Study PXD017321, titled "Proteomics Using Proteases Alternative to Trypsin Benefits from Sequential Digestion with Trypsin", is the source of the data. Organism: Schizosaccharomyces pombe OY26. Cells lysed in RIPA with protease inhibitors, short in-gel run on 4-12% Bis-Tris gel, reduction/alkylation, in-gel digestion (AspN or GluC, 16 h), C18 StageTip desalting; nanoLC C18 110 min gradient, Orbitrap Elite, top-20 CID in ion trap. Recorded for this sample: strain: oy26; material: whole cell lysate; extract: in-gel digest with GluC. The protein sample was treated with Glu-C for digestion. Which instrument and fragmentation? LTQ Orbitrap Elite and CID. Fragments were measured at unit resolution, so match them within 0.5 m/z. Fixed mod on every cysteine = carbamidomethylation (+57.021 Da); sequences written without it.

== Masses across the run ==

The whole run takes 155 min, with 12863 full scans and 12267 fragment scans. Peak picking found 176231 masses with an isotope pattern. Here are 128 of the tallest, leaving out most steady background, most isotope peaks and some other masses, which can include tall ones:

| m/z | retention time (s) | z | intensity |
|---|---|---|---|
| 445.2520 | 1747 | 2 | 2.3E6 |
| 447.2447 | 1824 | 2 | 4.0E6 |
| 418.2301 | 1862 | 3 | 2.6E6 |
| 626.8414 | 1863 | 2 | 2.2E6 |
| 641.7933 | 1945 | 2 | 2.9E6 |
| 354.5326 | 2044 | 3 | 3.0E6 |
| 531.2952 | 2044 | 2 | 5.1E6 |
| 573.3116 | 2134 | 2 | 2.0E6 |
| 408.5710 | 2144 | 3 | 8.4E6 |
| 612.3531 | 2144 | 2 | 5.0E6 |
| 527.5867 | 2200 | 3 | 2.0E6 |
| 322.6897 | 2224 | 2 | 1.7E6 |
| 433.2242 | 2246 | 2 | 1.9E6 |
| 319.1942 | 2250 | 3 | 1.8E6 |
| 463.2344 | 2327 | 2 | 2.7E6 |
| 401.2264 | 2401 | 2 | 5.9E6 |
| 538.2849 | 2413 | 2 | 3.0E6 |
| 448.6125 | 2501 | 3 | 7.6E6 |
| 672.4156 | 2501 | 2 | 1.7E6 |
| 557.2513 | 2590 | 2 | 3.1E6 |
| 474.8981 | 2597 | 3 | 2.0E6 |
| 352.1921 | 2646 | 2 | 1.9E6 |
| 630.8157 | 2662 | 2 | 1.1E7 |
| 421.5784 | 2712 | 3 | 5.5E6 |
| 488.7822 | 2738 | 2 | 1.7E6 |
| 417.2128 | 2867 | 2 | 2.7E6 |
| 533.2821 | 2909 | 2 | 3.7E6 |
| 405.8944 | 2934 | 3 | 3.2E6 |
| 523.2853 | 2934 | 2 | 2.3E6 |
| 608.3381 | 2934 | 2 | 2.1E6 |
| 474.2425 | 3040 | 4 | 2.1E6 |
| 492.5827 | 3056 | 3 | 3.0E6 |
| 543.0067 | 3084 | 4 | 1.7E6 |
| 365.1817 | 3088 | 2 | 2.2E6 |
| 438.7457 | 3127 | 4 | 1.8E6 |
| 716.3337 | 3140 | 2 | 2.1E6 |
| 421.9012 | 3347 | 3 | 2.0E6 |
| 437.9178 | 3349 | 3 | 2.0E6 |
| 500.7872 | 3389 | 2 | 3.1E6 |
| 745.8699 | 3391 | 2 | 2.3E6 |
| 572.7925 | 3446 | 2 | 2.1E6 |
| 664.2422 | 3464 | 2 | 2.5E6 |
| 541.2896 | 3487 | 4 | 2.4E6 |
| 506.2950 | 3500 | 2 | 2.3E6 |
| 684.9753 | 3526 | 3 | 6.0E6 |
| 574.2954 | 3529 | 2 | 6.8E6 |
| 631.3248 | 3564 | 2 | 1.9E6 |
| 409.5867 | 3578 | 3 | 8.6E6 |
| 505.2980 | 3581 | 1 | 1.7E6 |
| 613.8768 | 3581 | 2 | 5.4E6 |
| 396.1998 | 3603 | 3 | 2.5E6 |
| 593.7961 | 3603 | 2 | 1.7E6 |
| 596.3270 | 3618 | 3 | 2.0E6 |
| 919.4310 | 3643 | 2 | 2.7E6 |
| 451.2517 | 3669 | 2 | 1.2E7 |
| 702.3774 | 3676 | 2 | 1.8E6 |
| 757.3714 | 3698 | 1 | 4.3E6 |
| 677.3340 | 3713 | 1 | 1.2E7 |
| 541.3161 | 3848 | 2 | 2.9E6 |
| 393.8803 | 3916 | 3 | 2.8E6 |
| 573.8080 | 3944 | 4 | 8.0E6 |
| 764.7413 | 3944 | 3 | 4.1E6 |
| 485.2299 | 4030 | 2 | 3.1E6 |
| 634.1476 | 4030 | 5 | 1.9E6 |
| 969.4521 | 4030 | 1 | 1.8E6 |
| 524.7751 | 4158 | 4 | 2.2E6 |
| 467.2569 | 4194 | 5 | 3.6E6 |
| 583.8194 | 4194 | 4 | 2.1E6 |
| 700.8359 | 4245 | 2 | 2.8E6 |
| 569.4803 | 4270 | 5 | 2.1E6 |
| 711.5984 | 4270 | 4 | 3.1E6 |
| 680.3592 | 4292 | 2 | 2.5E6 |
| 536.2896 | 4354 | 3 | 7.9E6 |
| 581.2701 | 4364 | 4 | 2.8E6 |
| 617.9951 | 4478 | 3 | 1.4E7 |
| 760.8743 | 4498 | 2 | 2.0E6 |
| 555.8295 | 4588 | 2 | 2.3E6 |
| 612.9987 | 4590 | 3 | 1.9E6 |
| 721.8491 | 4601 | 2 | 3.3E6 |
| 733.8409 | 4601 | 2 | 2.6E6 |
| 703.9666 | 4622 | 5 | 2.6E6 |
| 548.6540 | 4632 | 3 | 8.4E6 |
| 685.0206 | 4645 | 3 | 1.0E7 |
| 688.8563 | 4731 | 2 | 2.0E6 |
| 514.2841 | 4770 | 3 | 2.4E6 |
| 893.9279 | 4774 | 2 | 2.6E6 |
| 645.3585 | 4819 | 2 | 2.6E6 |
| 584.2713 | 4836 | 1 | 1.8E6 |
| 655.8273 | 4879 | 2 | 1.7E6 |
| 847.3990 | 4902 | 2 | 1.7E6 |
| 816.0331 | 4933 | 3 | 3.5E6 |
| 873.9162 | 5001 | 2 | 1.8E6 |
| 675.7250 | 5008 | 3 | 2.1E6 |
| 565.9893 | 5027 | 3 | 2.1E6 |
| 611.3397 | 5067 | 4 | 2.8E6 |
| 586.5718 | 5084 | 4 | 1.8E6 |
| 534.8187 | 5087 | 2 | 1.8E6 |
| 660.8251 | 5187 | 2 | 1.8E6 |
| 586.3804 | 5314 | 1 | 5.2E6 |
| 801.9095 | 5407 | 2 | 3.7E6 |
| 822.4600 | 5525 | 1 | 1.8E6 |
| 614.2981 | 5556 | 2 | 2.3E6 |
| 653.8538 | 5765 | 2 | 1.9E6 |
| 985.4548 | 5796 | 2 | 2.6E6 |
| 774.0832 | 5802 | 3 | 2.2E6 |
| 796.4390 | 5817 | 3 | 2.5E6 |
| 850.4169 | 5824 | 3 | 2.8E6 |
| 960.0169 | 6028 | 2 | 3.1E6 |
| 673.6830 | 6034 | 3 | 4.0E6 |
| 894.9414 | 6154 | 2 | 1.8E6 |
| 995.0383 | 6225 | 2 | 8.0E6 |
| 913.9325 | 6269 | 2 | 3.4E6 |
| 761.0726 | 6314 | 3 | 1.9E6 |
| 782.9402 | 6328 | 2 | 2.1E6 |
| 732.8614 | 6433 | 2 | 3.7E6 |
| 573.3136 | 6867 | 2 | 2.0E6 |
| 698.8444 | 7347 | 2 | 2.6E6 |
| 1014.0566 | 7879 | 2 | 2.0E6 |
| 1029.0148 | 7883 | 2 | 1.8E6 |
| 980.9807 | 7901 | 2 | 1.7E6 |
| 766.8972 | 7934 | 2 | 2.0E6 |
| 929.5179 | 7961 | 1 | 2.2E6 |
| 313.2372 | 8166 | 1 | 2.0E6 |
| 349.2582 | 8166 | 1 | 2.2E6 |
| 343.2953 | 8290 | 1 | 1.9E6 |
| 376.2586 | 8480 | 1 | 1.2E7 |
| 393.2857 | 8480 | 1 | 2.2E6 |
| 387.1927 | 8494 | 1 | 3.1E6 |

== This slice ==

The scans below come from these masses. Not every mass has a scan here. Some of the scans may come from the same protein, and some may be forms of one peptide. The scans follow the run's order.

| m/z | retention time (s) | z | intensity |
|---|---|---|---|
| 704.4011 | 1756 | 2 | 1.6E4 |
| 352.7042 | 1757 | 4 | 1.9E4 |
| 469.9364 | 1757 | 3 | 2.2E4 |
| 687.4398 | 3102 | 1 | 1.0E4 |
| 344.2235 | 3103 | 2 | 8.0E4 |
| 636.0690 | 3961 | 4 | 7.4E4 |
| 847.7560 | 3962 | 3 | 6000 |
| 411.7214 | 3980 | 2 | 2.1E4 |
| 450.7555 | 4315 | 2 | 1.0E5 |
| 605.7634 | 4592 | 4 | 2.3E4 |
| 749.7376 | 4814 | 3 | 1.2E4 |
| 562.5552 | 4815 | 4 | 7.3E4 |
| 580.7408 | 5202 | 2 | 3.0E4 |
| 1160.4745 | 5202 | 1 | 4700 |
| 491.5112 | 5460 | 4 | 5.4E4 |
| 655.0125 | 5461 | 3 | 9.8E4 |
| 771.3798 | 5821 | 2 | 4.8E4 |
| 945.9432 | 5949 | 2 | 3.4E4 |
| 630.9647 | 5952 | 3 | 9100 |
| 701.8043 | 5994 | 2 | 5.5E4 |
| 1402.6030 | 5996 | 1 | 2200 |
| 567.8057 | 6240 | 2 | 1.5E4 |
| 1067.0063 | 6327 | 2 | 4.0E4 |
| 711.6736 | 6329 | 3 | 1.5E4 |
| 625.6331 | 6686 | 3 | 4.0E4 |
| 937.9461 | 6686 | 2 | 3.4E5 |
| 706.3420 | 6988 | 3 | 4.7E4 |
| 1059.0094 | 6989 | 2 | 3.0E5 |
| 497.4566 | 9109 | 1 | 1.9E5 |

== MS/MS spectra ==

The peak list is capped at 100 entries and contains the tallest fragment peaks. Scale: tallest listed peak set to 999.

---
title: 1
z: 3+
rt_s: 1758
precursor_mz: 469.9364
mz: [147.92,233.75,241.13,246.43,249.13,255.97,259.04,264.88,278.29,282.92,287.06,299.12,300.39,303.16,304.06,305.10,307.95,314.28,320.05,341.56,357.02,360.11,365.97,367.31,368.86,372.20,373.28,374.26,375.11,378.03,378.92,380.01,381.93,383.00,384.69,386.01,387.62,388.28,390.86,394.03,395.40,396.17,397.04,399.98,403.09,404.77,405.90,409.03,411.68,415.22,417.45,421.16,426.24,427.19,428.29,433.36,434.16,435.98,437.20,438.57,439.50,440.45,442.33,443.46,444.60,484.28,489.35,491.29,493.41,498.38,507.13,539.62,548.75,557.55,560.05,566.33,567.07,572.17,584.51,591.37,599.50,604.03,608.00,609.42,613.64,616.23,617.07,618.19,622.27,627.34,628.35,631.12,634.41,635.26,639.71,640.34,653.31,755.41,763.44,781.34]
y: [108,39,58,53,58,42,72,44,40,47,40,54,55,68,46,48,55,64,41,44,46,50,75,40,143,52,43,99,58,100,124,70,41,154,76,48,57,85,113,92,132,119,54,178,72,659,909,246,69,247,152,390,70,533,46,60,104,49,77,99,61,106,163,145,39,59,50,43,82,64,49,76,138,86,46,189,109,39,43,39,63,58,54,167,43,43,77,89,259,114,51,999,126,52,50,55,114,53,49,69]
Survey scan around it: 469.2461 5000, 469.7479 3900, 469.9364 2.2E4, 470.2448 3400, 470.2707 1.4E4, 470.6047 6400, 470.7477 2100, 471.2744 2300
Plausible peptides:
1) AARKTVKKTFEE - 99%
Protein: Large ribosomal subunit protein eL27A (rpl2701, O14388)
Annotation: {"y1": 147.92, "b3": 299.12, "b10^3+ or b7^2+": 378.03, "b11^3+": 421.16, "b4": 427.19, "b4 13C": 428.29, "b8^2+": 442.33, "b10-18^2+": 557.55, "b10^2+": 566.33, "b6": 627.34, "b6 13C": 628.35, "b11^2+": 631.12, "y5": 653.31, "b7": 755.41, "y6": 781.34}

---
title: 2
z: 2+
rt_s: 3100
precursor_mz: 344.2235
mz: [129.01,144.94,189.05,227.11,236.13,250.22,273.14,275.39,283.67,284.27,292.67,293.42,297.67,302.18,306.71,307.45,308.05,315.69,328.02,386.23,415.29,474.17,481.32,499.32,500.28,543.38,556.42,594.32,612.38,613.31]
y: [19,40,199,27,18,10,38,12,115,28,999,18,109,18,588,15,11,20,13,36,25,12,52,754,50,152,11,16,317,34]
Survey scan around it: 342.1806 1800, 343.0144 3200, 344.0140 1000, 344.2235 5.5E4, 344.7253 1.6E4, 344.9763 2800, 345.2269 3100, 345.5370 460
Plausible peptides:
1) GSKIIIG - 99%
Protein: Cytochrome b-c1 complex subunit Rieske, mitochondrial (rip1, Q09154)
Annotation: {"b2": 144.94, "y2": 189.05, "b3": 273.14, "y3-18": 284.27, "b6-18^2+": 297.67, "y3": 302.18, "b6^2+ or y6-18^2+": 306.71, "y6^2+": 315.69, "b4": 386.23, "y4": 415.29, "b5-18": 481.32, "b5": 499.32, "b5 13C": 500.28, "y5": 543.38, "b6": 612.38}

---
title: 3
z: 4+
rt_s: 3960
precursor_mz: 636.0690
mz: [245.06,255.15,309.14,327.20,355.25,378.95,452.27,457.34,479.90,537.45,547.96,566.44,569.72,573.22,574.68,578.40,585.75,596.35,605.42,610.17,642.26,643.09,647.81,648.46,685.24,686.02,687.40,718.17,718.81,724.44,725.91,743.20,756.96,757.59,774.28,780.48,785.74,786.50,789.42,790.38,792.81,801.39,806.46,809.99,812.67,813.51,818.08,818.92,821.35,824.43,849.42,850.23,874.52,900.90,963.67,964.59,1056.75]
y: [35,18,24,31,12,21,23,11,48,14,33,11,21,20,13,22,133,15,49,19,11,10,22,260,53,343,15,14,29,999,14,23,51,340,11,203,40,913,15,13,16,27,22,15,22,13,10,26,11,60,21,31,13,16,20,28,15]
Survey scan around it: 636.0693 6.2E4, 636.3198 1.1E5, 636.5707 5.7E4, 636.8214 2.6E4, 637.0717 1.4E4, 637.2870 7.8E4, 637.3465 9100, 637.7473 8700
Plausible peptides:
1) ANSVDISTLRDPQADSDRVQKPE - 99%
Protein: Cytochrome b-c1 complex subunit Rieske, mitochondrial (rip1, Q09154)
Annotation: {"y6^2+": 378.95, "y8^2+": 479.90, "y15^3+": 585.75, "y17^3+ or b18^3+": 648.46, "y12^2+": 685.24, "y19^3+": 724.44, "y13^2+": 743.20, "y21-18^3+ or y21-17^3+": 780.48, "y21^3+": 786.50}

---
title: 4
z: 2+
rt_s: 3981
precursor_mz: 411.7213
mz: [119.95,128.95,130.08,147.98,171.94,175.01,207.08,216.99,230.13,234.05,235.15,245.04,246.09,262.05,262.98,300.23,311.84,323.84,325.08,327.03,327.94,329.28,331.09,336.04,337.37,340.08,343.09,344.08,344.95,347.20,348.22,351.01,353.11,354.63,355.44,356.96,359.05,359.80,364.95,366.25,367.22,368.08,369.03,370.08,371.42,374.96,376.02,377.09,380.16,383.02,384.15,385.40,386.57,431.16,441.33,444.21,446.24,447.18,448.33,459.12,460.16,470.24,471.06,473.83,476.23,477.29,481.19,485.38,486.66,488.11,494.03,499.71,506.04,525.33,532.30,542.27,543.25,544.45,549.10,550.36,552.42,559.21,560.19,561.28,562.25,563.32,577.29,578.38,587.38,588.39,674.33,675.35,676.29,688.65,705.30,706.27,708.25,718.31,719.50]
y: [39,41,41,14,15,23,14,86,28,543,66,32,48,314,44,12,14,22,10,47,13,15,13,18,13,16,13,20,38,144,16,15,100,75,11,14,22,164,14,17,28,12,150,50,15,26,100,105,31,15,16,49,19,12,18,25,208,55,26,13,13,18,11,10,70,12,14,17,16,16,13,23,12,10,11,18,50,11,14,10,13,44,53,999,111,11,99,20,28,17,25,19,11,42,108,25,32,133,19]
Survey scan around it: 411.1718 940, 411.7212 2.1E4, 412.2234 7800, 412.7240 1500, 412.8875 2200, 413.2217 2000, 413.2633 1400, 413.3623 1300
Plausible peptides:
1) NFDVTKV - 99%
Protein: Putative uncharacterized hydrolase C1020.07 (SPCC1020.07, O59760)
Annotation: {"imm. F": 119.95, "a2": 234.05, "b2-17": 245.04, "y2": 246.09, "b2": 262.05, "y3": 347.20, "b6^2+": 353.11, "y6^2+": 354.63, "b3-18": 359.05, "b3": 377.09, "y4": 446.24, "y4 13C": 447.18, "b4": 476.23, "b4 13C": 477.29, "y5-18": 543.25, "b5-18": 559.21, "b5-17": 560.19, "y5": 561.28, "y5 13C": 562.25, "b5": 577.29, "b5 13C": 578.38, "b6": 705.30, "b6 13C": 706.27, "y6": 708.25}

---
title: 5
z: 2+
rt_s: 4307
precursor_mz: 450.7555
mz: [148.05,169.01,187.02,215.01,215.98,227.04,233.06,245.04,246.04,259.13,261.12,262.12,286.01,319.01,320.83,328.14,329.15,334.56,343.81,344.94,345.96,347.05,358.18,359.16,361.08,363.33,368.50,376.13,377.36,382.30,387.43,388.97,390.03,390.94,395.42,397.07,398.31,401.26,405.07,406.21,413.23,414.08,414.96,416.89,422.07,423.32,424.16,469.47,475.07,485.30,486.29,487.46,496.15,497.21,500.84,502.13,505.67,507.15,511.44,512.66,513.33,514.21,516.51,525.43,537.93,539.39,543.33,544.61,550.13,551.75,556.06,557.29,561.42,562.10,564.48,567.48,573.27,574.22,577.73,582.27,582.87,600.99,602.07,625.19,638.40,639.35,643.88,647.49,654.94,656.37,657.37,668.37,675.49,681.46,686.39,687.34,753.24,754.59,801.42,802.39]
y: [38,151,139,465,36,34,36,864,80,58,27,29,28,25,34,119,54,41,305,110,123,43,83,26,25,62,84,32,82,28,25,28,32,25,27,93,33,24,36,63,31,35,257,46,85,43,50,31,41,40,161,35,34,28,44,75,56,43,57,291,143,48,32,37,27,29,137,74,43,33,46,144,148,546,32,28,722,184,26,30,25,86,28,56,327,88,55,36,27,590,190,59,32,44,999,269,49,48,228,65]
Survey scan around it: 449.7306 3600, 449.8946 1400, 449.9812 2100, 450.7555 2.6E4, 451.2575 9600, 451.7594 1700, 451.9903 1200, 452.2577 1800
Plausible peptides:
1) VDLSKIPE - 99%
Protein: Cytochrome b-c1 complex subunit Rieske, mitochondrial (rip1, Q09154)
Annotation: {"y1": 148.05, "a2": 187.02, "b2": 215.01, "y2-18": 227.04, "y2": 245.04, "b3": 328.14, "y6^2+": 343.81, "y3": 358.18, "y3 13C": 359.16, "b7^2+": 377.36, "y4": 486.29, "y4 13C": 487.46, "b5": 543.33, "y5": 573.27, "y5 13C": 574.22, "b6-18": 638.40, "b6": 656.37, "b6 13C": 657.37, "y6-18": 668.37, "y6": 686.39, "y6 13C": 687.34, "y7": 801.42, "y7 13C": 802.39}

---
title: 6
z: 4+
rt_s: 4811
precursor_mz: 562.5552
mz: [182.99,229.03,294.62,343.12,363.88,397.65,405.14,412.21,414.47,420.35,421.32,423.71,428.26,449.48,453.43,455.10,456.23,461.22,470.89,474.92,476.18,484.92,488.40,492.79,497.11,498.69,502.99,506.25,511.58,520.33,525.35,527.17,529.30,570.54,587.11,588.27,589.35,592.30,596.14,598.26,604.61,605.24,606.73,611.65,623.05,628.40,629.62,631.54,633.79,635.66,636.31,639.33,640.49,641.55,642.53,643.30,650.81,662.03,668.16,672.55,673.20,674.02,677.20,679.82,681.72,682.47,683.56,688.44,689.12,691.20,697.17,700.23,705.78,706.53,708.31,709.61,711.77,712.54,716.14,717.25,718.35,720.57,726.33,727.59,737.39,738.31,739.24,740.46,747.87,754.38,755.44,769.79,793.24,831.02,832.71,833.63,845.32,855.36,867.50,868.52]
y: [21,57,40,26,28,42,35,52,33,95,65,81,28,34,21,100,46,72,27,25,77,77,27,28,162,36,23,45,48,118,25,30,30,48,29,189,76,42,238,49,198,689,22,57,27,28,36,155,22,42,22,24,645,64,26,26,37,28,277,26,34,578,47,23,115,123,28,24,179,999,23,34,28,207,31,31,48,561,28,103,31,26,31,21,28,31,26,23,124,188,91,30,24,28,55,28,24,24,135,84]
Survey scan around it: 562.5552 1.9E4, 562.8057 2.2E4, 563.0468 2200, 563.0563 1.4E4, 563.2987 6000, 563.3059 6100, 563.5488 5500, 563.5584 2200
Plausible peptides:
1) LDNLKGLITADTFKEPTQRS - 99%
Protein: Large ribosomal subunit protein eL27A (rpl2701, O14388)
Annotation: {"b2": 229.03, "b3": 343.12, "b10^2+": 520.33, "y5": 588.27, "y5 13C": 589.35, "y10^2+": 605.24, "y11^2+": 640.49, "y18^3+": 674.02, "y12^2+": 691.20, "y19^3+": 712.54, "y6": 717.25, "y6 13C": 718.35, "y13^2+": 747.87, "b7": 754.38, "b7 13C": 755.44, "y7": 845.32, "b8": 867.50, "b8 13C": 868.52}

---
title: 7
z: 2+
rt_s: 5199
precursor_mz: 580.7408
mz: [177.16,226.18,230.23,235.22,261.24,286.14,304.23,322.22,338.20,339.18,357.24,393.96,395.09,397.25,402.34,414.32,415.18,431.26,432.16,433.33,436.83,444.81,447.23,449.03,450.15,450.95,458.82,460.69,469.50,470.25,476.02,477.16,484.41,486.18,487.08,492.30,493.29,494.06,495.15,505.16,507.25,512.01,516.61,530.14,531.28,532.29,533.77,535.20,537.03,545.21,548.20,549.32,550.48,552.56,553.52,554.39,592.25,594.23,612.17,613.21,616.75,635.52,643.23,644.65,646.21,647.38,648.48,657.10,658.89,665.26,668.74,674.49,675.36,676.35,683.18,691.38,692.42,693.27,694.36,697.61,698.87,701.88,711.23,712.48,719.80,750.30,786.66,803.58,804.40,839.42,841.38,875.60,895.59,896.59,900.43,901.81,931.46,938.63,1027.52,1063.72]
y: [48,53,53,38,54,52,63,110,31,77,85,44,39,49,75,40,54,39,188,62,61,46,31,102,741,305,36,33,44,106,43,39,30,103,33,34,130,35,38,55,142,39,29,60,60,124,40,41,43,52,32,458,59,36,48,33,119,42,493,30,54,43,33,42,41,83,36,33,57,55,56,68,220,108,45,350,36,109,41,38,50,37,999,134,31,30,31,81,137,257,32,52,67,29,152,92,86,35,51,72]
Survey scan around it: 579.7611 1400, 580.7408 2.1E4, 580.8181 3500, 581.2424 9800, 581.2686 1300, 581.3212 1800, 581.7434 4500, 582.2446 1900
Plausible peptides:
1) GFEDYVQSTD - 99%
Protein: Elongation factor 1-beta (tef5, O74173)
Annotation: {"a2": 177.16, "y2": 235.22, "y3": 322.22, "b4-18": 431.26, "y4-18 or b4-17": 432.16, "b4": 449.03, "y4": 450.15, "y5-17": 532.29, "y5": 549.32, "y5 13C": 550.48, "b5-18": 594.23, "b5": 612.17, "b5 13C": 613.21, "b6-18": 693.27, "b6": 711.23, "y6": 712.48, "b7": 839.42, "b9": 1027.52}

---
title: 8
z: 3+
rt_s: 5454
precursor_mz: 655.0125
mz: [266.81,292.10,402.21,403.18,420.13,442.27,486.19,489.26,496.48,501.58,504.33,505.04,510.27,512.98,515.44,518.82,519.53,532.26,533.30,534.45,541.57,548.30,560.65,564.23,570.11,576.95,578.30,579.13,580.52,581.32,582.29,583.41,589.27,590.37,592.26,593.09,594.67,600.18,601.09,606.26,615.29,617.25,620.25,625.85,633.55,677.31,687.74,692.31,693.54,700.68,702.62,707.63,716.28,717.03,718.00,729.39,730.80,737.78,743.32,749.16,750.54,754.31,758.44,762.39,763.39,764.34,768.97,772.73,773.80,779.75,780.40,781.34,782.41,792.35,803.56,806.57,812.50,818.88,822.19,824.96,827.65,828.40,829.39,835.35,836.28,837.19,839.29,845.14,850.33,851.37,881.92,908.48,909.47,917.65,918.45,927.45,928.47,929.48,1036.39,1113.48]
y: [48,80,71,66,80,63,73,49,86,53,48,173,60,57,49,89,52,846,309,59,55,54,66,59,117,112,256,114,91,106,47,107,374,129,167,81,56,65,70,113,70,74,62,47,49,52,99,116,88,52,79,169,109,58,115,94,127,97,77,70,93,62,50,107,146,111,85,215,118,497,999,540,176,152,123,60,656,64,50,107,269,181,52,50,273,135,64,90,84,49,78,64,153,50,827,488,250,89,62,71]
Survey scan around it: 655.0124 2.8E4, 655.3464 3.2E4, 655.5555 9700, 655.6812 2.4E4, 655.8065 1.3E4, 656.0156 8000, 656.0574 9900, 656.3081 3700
Plausible peptides:
1) KYQSGKSAWFFTPLRF - 99%
Protein: Large ribosomal subunit protein eL27A (rpl2701, O14388)
Annotation: {"b2": 292.10, "b3-18": 402.21, "b3": 420.13, "b4-18": 489.26, "b9^2+": 518.82, "y4": 532.26, "y4 13C": 533.30, "b5": 564.23, "b10-18^2+": 583.41, "b10^2+": 592.26, "y5-18": 615.29, "b6": 692.31, "b12^2+": 716.28, "y12^2+": 729.39, "b7-17 or y6-18": 762.39, "y6-17 or y13-18^2+": 763.39, "y13^2+": 772.73, "y6": 780.40, "y6 13C": 781.34, "b14-18^2+": 812.50, "y14^2+": 836.28, "b8": 850.33, "b8 13C": 851.37, "y15^2+": 918.45, "y7": 927.45, "y7 13C": 928.47, "b9": 1036.39, "y8": 1113.48}

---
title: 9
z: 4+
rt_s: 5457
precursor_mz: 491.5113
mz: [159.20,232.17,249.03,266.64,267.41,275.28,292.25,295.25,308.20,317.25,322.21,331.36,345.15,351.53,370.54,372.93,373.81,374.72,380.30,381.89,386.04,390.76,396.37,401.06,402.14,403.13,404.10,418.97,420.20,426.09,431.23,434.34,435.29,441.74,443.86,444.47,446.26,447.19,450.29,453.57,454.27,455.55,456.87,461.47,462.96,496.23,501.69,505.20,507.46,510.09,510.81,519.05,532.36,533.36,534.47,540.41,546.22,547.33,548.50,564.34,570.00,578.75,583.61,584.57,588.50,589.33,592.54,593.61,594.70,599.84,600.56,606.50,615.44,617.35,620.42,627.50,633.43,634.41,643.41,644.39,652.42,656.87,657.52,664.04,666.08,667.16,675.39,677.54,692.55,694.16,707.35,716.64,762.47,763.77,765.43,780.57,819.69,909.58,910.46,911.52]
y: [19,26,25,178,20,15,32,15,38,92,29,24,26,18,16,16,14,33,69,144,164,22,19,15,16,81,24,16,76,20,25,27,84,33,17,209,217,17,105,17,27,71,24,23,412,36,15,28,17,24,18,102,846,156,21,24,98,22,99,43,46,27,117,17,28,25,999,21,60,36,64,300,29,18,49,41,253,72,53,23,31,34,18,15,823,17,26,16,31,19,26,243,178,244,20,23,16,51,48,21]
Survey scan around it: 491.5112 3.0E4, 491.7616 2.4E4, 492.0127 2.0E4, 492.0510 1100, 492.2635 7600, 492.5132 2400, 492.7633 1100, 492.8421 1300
The same neutral mass as scan 8, at another charge and at about the same time. Recurring here: scan 8's b2, b3, b5, b9^2+, b10^2+, b12^2+, y4 and y6.
Plausible peptides:
1) KYQSGKSAWFFTPLRF - 98%
Protein: Large ribosomal subunit protein eL27A (rpl2701, O14388)
Annotation: {"y4^2+": 266.64, "b2": 292.25, "y5^2+": 317.25, "y2": 322.21, "b3-17": 403.13, "b3-17 13C": 404.10, "b3": 420.20, "y3": 435.29, "b11^3+": 444.47, "b9^2+": 519.05, "y4": 532.36, "y4 13C": 533.36, "b5-18": 546.22, "b5": 564.34, "b10^2+": 592.54, "y15-18^3+": 606.50, "y5": 633.43, "y5 13C": 634.41, "b11^2+": 666.08, "b6-17": 675.39, "b12^2+": 716.64, "y6-18 or b7-17": 762.47, "y6": 780.57}

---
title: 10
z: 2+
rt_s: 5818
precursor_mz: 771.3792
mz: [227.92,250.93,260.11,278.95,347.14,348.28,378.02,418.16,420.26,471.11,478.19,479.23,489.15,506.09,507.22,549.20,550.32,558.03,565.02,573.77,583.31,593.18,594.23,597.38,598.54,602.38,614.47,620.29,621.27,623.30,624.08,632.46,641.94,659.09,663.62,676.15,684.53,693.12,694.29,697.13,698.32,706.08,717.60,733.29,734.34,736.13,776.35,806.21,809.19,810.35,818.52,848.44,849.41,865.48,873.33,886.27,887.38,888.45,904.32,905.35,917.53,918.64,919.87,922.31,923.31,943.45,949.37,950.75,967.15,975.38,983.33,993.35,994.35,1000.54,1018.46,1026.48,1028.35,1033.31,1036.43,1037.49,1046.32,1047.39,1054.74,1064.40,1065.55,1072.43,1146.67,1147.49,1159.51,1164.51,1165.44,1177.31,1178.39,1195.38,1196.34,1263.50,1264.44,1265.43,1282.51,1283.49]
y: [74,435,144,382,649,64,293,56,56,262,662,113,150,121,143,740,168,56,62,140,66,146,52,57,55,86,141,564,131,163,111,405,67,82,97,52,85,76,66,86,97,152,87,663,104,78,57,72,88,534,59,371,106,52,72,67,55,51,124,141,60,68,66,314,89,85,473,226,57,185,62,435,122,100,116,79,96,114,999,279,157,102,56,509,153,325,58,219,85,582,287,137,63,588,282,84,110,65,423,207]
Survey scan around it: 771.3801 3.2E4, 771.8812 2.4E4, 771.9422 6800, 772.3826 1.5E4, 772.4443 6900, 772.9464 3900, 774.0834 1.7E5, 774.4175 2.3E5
Plausible peptides:
1) DYVQSTDIAAMSKL - 99%
Protein: Elongation factor 1-beta (tef5, O74173)
Annotation: {"a2": 250.93, "y2": 260.11, "b2": 278.95, "y3": 347.14, "b3": 378.02, "y4": 478.19, "y4 13C": 479.23, "b4-17": 489.15, "b4": 506.09, "y5": 549.20, "y5 13C": 550.32, "b5": 593.18, "b5 13C": 594.23, "y6": 620.29, "y6 13C": 621.27, "y12^2+": 632.46, "b6-18": 676.15, "y7": 733.29, "y7 13C": 734.34, "b7": 809.19, "y8": 848.44, "y8 13C": 849.41, "b8-18": 904.32, "b8-17": 905.35, "b8": 922.31, "b8 13C": 923.31, "y9": 949.37, "b9-18": 975.38, "b9": 993.35, "b9 13C": 994.35, "y10-18": 1018.46, "y10": 1036.43, "y10 13C": 1037.49, "b10-18": 1046.32, "b10": 1064.40, "b10 13C": 1065.55, "y11-17": 1147.49, "y11": 1164.51, "y11 13C": 1165.44, "b11": 1195.38, "b11 13C": 1196.34, "y12": 1263.50, "b12-18": 1264.44, "b12": 1282.51, "b12 13C": 1283.49}

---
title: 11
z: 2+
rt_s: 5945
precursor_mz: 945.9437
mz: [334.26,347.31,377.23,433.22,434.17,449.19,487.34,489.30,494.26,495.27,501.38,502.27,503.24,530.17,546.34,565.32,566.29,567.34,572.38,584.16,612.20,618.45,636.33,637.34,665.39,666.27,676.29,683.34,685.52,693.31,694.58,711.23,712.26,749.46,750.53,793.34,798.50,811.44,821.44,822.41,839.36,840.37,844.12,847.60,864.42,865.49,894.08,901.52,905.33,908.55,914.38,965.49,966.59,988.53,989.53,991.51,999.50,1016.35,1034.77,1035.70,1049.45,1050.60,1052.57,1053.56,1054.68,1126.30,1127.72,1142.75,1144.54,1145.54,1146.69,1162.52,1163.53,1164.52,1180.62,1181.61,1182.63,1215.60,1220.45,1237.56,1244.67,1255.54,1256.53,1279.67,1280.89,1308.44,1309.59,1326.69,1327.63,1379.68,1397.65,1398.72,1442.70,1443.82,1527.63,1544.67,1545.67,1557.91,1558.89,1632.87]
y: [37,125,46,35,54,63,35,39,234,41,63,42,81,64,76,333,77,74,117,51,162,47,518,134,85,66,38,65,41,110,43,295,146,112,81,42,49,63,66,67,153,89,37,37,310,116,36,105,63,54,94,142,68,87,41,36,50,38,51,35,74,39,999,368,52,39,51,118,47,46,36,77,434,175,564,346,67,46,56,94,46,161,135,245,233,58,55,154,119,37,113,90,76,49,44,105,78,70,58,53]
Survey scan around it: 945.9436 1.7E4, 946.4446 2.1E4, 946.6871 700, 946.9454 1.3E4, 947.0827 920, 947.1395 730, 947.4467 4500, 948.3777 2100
Against scan 7, the neutral mass is about 730.41 Da heavier. Recurring here: scan 7's b4, b5, b6 and b7. Shifted by that mass: scan 7's y2 to 965.49 (y9 here), y3 to 1052.57 (y10 here), y4 to 1180.62 (y11 here), y5 to 1279.67 (y12 here), y6 to 1442.70 (y13 here).
Plausible peptides:
1) GFEDYVQSTDIAAM(+15.99)SKL - 99%
Protein: Elongation factor 1-beta (tef5, O74173)
Annotation: {"b3": 334.26, "y3": 347.31, "b4": 449.19, "y4": 494.26, "y4 13C": 495.27, "y5": 565.32, "y5 13C": 566.29, "a5": 584.16, "b5": 612.20, "y6": 636.33, "y6 13C": 637.34, "a6": 683.34, "b6-18": 693.31, "b6": 711.23, "b6 13C": 712.26, "y7": 749.46, "a7": 811.44, "b7-18": 821.44, "b7-17": 822.41, "b7": 839.36, "b7 13C": 840.37, "y8": 864.42, "y8 13C": 865.49, "y9": 965.49, "y9 13C": 966.59, "y10": 1052.57, "y10 13C": 1053.56, "y11-18": 1162.52, "y11-17": 1163.53, "y11-17 13C": 1164.52, "y11": 1180.62, "y11 13C": 1181.61, "b11-18": 1237.56, "b11": 1255.54, "b11 13C": 1256.53, "y12": 1279.67, "b12": 1326.69, "b12 13C": 1327.63, "b13-18": 1379.68, "b13": 1397.65, "b13 13C": 1398.72, "y13": 1442.70, "y13 13C": 1443.82, "b14-17": 1527.63, "b14": 1544.67, "b14 13C": 1545.67}

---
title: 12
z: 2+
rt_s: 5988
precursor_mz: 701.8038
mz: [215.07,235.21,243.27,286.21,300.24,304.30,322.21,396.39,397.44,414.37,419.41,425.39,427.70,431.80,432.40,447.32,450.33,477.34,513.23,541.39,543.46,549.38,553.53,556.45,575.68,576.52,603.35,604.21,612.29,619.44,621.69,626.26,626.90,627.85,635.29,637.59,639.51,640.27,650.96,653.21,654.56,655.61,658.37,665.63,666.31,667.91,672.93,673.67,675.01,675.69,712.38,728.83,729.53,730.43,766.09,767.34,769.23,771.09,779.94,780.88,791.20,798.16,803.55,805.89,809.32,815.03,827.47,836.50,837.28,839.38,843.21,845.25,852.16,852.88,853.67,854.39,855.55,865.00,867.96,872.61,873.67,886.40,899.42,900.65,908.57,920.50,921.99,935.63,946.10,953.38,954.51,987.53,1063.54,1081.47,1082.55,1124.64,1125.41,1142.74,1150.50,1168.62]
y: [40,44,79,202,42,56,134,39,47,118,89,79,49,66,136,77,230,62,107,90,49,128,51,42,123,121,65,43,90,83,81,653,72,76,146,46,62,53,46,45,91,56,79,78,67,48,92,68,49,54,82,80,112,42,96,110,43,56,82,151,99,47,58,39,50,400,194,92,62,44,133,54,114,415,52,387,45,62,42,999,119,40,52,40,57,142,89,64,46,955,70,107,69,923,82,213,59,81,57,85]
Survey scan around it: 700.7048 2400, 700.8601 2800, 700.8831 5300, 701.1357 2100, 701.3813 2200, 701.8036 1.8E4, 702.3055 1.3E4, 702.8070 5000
Against scan 7, this peptide measures about 242.13 Da heavier. Recurring here: scan 7's y2, y3, y4, y5 and y6. Moved by the same mass: scan 7's b5 to 854.39 (b7 here), b6 to 953.38 (b8 here), b7 to 1081.47 (b9 here).
Plausible peptides:
1) LEGFEDYVQSTD - 99%
Protein: Elongation factor 1-beta (tef5, O74173)
Annotation: {"y2": 235.21, "b2": 243.27, "b3": 300.24, "y3-18": 304.30, "y3": 322.21, "a4": 419.41, "b4": 447.32, "y4": 450.33, "y5": 549.38, "y6": 712.38, "y7": 827.47, "b7-18": 836.50, "b7": 854.39, "b7 13C": 855.55, "b8-18": 935.63, "b8": 953.38, "b8 13C": 954.51, "b9-18": 1063.54, "b9": 1081.47, "b9 13C": 1082.55, "b10-18": 1150.50, "b10": 1168.62}

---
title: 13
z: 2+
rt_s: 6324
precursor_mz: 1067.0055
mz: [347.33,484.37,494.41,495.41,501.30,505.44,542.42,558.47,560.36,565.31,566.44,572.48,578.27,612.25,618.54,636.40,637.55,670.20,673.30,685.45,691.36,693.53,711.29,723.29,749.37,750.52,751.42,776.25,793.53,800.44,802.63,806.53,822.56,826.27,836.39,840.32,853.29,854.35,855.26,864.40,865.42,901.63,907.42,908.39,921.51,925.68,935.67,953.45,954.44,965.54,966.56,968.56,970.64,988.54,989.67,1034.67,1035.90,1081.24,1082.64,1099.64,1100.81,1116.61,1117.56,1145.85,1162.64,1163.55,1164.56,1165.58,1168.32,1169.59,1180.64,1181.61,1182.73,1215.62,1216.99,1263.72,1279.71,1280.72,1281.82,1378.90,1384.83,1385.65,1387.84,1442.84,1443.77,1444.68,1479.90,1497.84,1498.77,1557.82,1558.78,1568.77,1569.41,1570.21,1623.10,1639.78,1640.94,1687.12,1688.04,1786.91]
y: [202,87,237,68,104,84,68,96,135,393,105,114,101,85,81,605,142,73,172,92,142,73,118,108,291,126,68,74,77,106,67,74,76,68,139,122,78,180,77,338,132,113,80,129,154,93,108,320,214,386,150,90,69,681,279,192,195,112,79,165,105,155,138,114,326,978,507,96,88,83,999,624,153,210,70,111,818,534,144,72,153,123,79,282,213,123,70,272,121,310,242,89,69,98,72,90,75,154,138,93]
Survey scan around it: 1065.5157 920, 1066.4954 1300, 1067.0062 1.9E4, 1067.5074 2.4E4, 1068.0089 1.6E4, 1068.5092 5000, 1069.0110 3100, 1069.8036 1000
Against scan 11, the neutral mass is about 242.12 Da heavier. The peaks in common include that scan's y5, y6, y7, y8, y9, y11, y12 and y13. Moved by the same mass: scan 11's b4 to 691.36 (b6 here), b5 to 854.35 (b7 here), b6 to 953.45 (b8 here), b11 to 1497.84 (b13 here), b12 to 1568.77 (b14 here).
Plausible peptides:
1) LEGFEDYVQSTDIAAM(+15.99)SKL - 99%
Protein: Elongation factor 1-beta (tef5, O74173)
Annotation: {"y3": 347.33, "y4": 494.41, "y4 13C": 495.41, "y5": 565.31, "y5 13C": 566.44, "y6": 636.40, "y6 13C": 637.55, "b6-18": 673.30, "b6": 691.36, "y7": 749.37, "y7 13C": 750.52, "a7": 826.27, "b7-18": 836.39, "b7": 854.35, "b7 13C": 855.26, "y8": 864.40, "y8 13C": 865.42, "b8": 953.45, "b8 13C": 954.44, "y9": 965.54, "y9 13C": 966.56, "y11": 1180.64, "y11 13C": 1181.61, "y12": 1279.71, "y12 13C": 1280.72, "y13": 1442.84, "y13 13C": 1443.77, "b13": 1497.84, "b13 13C": 1498.77, "y14": 1557.82, "y14 13C": 1558.78, "b14": 1568.77, "b15": 1639.78, "b15 13C": 1640.94, "b16": 1786.91}

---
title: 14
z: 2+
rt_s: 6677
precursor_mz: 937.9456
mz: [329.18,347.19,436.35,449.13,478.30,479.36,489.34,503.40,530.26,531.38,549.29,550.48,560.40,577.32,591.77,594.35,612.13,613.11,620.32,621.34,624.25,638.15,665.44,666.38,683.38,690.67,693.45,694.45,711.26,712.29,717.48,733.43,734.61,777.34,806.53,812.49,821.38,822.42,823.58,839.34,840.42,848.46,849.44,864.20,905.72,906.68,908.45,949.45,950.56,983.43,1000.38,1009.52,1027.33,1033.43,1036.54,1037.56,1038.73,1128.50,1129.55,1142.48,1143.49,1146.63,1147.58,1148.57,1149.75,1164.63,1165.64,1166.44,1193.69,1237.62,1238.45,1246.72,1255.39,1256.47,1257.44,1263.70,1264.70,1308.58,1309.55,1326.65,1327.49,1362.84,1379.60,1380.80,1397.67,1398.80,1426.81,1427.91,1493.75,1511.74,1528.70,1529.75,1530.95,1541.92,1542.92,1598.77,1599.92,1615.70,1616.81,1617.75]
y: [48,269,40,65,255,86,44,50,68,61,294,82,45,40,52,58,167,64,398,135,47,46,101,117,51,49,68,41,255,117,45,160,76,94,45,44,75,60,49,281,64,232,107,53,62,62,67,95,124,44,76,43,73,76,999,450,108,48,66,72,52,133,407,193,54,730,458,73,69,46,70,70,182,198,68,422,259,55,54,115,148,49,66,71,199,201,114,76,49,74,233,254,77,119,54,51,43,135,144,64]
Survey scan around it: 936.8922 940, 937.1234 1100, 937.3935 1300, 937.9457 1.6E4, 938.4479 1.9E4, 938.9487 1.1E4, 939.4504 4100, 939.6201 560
Compared with scan 11, the neutral mass is about 16.00 Da lighter. The peaks in common include that scan's b4, b5, b6, b7, b12, b13 and y3. Moved by the same mass: scan 11's b14 to 1528.70, y4 to 478.30, y5 to 549.29, y6 to 620.32, y7 to 733.43.
Plausible peptides:
1) GFEDYVQSTDIAAMSKL - 99%
Protein: Elongation factor 1-beta (tef5, O74173)
Annotation: {"y3-18": 329.18, "y3": 347.19, "b4": 449.13, "y4": 478.30, "y4 13C": 479.36, "y5": 549.29, "y5 13C": 550.48, "b5-18": 594.35, "b5": 612.13, "b5 13C": 613.11, "y6": 620.32, "y6 13C": 621.34, "a6": 683.38, "b6": 711.26, "b6 13C": 712.29, "y7": 733.43, "y7 13C": 734.61, "b7-18": 821.38, "b7": 839.34, "b7 13C": 840.42, "y8": 848.46, "y8 13C": 849.44, "b8-18": 908.45, "y9": 949.45, "b9-18": 1009.52, "b9": 1027.33, "y10": 1036.54, "y10 13C": 1037.56, "b10": 1142.48, "b10 13C": 1143.49, "y11-18": 1146.63, "y11-17": 1147.58, "y11-17 13C": 1148.57, "y11": 1164.63, "y11 13C": 1165.64, "b11-18": 1237.62, "b11-17": 1238.45, "y12-17": 1246.72, "y12": 1263.70, "y12 13C": 1264.70, "b12-18": 1308.58, "b12": 1326.65, "b13-18": 1379.60, "b13": 1397.67, "b13 13C": 1398.80, "y13": 1426.81, "y13 13C": 1427.91, "b14": 1528.70, "b14 13C": 1529.75, "y14": 1541.92, "y14 13C": 1542.92, "b15": 1615.70, "b15 13C": 1616.81}

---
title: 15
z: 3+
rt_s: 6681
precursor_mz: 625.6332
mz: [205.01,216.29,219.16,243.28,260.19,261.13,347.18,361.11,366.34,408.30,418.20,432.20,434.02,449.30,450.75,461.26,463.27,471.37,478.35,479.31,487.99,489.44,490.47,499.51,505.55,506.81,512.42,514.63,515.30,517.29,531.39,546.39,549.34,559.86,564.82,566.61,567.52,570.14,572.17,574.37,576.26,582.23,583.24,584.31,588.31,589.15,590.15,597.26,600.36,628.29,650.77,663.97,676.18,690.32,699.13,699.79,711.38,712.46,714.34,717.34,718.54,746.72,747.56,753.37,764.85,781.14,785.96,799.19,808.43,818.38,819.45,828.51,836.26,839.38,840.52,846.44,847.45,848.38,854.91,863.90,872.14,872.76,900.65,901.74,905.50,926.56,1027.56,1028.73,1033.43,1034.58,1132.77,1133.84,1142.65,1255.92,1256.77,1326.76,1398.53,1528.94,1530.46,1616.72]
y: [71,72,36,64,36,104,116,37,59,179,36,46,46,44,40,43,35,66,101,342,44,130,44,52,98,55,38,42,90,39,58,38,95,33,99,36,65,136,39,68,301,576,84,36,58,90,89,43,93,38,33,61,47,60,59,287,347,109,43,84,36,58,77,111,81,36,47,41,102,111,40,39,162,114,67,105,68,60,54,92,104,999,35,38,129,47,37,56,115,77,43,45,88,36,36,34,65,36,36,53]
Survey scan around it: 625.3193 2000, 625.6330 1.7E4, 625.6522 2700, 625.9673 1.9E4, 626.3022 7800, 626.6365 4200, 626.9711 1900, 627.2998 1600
Same neutral mass as scan 14, at another charge and at about the same time. Shared peaks include that scan's b6, b7, b9, b10, b12, y3, y4 and y5.
Plausible peptides:
1) GFEDYVQSTDIAAMSKL - 99%
Protein: Elongation factor 1-beta (tef5, O74173)
Annotation: {"b2": 205.01, "y2": 260.19, "y3": 347.18, "b4": 449.30, "y4-17": 461.26, "y4": 478.35, "b9-18^2+": 505.55, "y5-18": 531.39, "y5": 549.34, "b11^2+": 628.29, "b12^2+": 663.97, "b13^2+": 699.79, "b6": 711.38, "b6 13C": 712.46, "b14^2+": 764.85, "b15^2+": 808.43, "y15^2+": 836.26, "b7": 839.38, "b7 13C": 840.52, "b16^2+": 872.76, "b8": 926.56, "b9": 1027.56, "b10": 1142.65, "b12": 1326.76}

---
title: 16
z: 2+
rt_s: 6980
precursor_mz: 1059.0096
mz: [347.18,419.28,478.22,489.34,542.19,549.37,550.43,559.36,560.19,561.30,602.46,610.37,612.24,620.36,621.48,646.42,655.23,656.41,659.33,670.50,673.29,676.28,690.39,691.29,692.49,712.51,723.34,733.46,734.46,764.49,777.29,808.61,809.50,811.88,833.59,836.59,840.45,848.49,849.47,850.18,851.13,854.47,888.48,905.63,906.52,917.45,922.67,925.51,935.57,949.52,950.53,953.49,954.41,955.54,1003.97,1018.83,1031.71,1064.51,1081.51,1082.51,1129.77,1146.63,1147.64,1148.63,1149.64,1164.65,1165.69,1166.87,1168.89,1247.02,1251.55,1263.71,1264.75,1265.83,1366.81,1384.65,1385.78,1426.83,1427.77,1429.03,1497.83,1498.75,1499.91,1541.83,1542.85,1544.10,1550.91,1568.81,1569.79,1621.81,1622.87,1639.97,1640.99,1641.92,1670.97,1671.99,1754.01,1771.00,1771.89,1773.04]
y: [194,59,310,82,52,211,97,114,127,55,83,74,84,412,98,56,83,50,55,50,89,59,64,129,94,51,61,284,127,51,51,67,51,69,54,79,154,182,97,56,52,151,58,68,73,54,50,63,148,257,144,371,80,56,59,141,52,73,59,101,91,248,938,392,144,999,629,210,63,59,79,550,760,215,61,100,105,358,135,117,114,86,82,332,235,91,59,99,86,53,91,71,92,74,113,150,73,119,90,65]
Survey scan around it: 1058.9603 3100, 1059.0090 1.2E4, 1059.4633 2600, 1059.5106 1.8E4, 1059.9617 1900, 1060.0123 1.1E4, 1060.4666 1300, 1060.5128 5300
Relative to scan 13, this peptide measures about 15.99 Da lighter. The peaks in common include that scan's b6, b7, b8, b13, b14 and y3. Shifted by that mass: scan 13's y4 to 478.22, y5 to 549.37, y6 to 620.36, y7 to 733.46, y8 to 848.49.
Plausible peptides:
1) LEGFEDYVQSTDIAAMSKL - 99%
Protein: Elongation factor 1-beta (tef5, O74173)
Annotation: {"y3": 347.18, "a4": 419.28, "y4": 478.22, "y5": 549.37, "y5 13C": 550.43, "y6-18": 602.46, "y6": 620.36, "y6 13C": 621.48, "b6-18": 673.29, "b6": 691.29, "y7": 733.46, "y7 13C": 734.46, "y8": 848.49, "y8 13C": 849.47, "b7": 854.47, "a8": 925.51, "b8-18": 935.57, "y9": 949.52, "y9 13C": 950.53, "b8": 953.49, "b8 13C": 954.41, "b9-17": 1064.51, "b9": 1081.51, "y11-18": 1146.63, "y11-17": 1147.64, "y11-17 13C": 1148.63, "y11": 1164.65, "y11 13C": 1165.69, "b11-18": 1251.55, "y12": 1263.71, "b12": 1384.65, "b12 13C": 1385.78, "y13": 1426.83, "y13 13C": 1427.77, "b13": 1497.83, "b13 13C": 1498.75, "y14": 1541.83, "y14 13C": 1542.85, "b14": 1568.81, "b14 13C": 1569.79, "b15-18": 1621.81, "y15": 1670.97}

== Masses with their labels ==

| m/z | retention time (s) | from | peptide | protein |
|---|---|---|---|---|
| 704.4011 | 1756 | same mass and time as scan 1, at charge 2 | AARKTVKKTFEE | rpl2701 |
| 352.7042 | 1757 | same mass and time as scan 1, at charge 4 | AARKTVKKTFEE | rpl2701 |
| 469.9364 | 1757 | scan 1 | AARKTVKKTFEE | rpl2701 |
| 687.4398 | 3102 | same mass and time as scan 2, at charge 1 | GSKIIIG | rip1 |
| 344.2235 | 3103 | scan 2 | GSKIIIG | rip1 |
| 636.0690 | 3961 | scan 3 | ANSVDISTLRDPQADSDRVQKPE | rip1 |
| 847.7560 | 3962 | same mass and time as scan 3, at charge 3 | ANSVDISTLRDPQADSDRVQKPE | rip1 |
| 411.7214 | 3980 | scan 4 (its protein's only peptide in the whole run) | NFDVTKV | SPCC1020.07 (rests on one peptide) |
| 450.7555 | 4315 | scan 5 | VDLSKIPE | rip1 |
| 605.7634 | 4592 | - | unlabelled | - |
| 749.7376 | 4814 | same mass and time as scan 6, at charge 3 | LDNLKGLITADTFKEPTQRS | rpl2701 |
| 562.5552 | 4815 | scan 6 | LDNLKGLITADTFKEPTQRS | rpl2701 |
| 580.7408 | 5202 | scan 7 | GFEDYVQSTD | tef5 |
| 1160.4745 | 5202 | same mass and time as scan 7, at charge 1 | GFEDYVQSTD | tef5 |
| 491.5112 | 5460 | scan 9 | KYQSGKSAWFFTPLRF | rpl2701 |
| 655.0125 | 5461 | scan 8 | KYQSGKSAWFFTPLRF | rpl2701 |
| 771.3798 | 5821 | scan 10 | DYVQSTDIAAMSKL | tef5 |
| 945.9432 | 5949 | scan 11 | GFEDYVQSTDIAAM(+15.99)SKL | tef5 |
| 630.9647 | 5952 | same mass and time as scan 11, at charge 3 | GFEDYVQSTDIAAM(+15.99)SKL | tef5 |
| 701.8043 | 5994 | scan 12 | LEGFEDYVQSTD | tef5 |
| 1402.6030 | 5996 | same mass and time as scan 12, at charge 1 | LEGFEDYVQSTD | tef5 |
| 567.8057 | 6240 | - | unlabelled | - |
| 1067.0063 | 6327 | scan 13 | LEGFEDYVQSTDIAAM(+15.99)SKL | tef5 |
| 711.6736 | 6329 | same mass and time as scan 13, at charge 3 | LEGFEDYVQSTDIAAM(+15.99)SKL | tef5 |
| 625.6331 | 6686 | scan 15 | GFEDYVQSTDIAAMSKL | tef5 |
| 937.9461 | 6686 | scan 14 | GFEDYVQSTDIAAMSKL | tef5 |
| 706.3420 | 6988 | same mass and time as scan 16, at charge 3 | LEGFEDYVQSTDIAAMSKL | tef5 |
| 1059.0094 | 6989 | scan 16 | LEGFEDYVQSTDIAAMSKL | tef5 |
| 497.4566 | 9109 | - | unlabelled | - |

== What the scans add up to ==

- Scans 1, 6, 8 and 9: 3 peptides of Large ribosomal subunit protein eL27A (rpl2701, O14388). These scans cover residues 89-136 of its 136 residues.
- Scans 2, 3 and 5: 3 peptides of Cytochrome b-c1 complex subunit Rieske, mitochondrial (rip1, Q09154). These scans cover residues 109-116, 142-164 and 222-228 of its 228 residues.
- Scans 7, 10, 11, 12, 13, 14, 15 and 16: 5 peptides of Elongation factor 1-beta (tef5, O74173). These scans cover residues 196-214 of its 214 residues.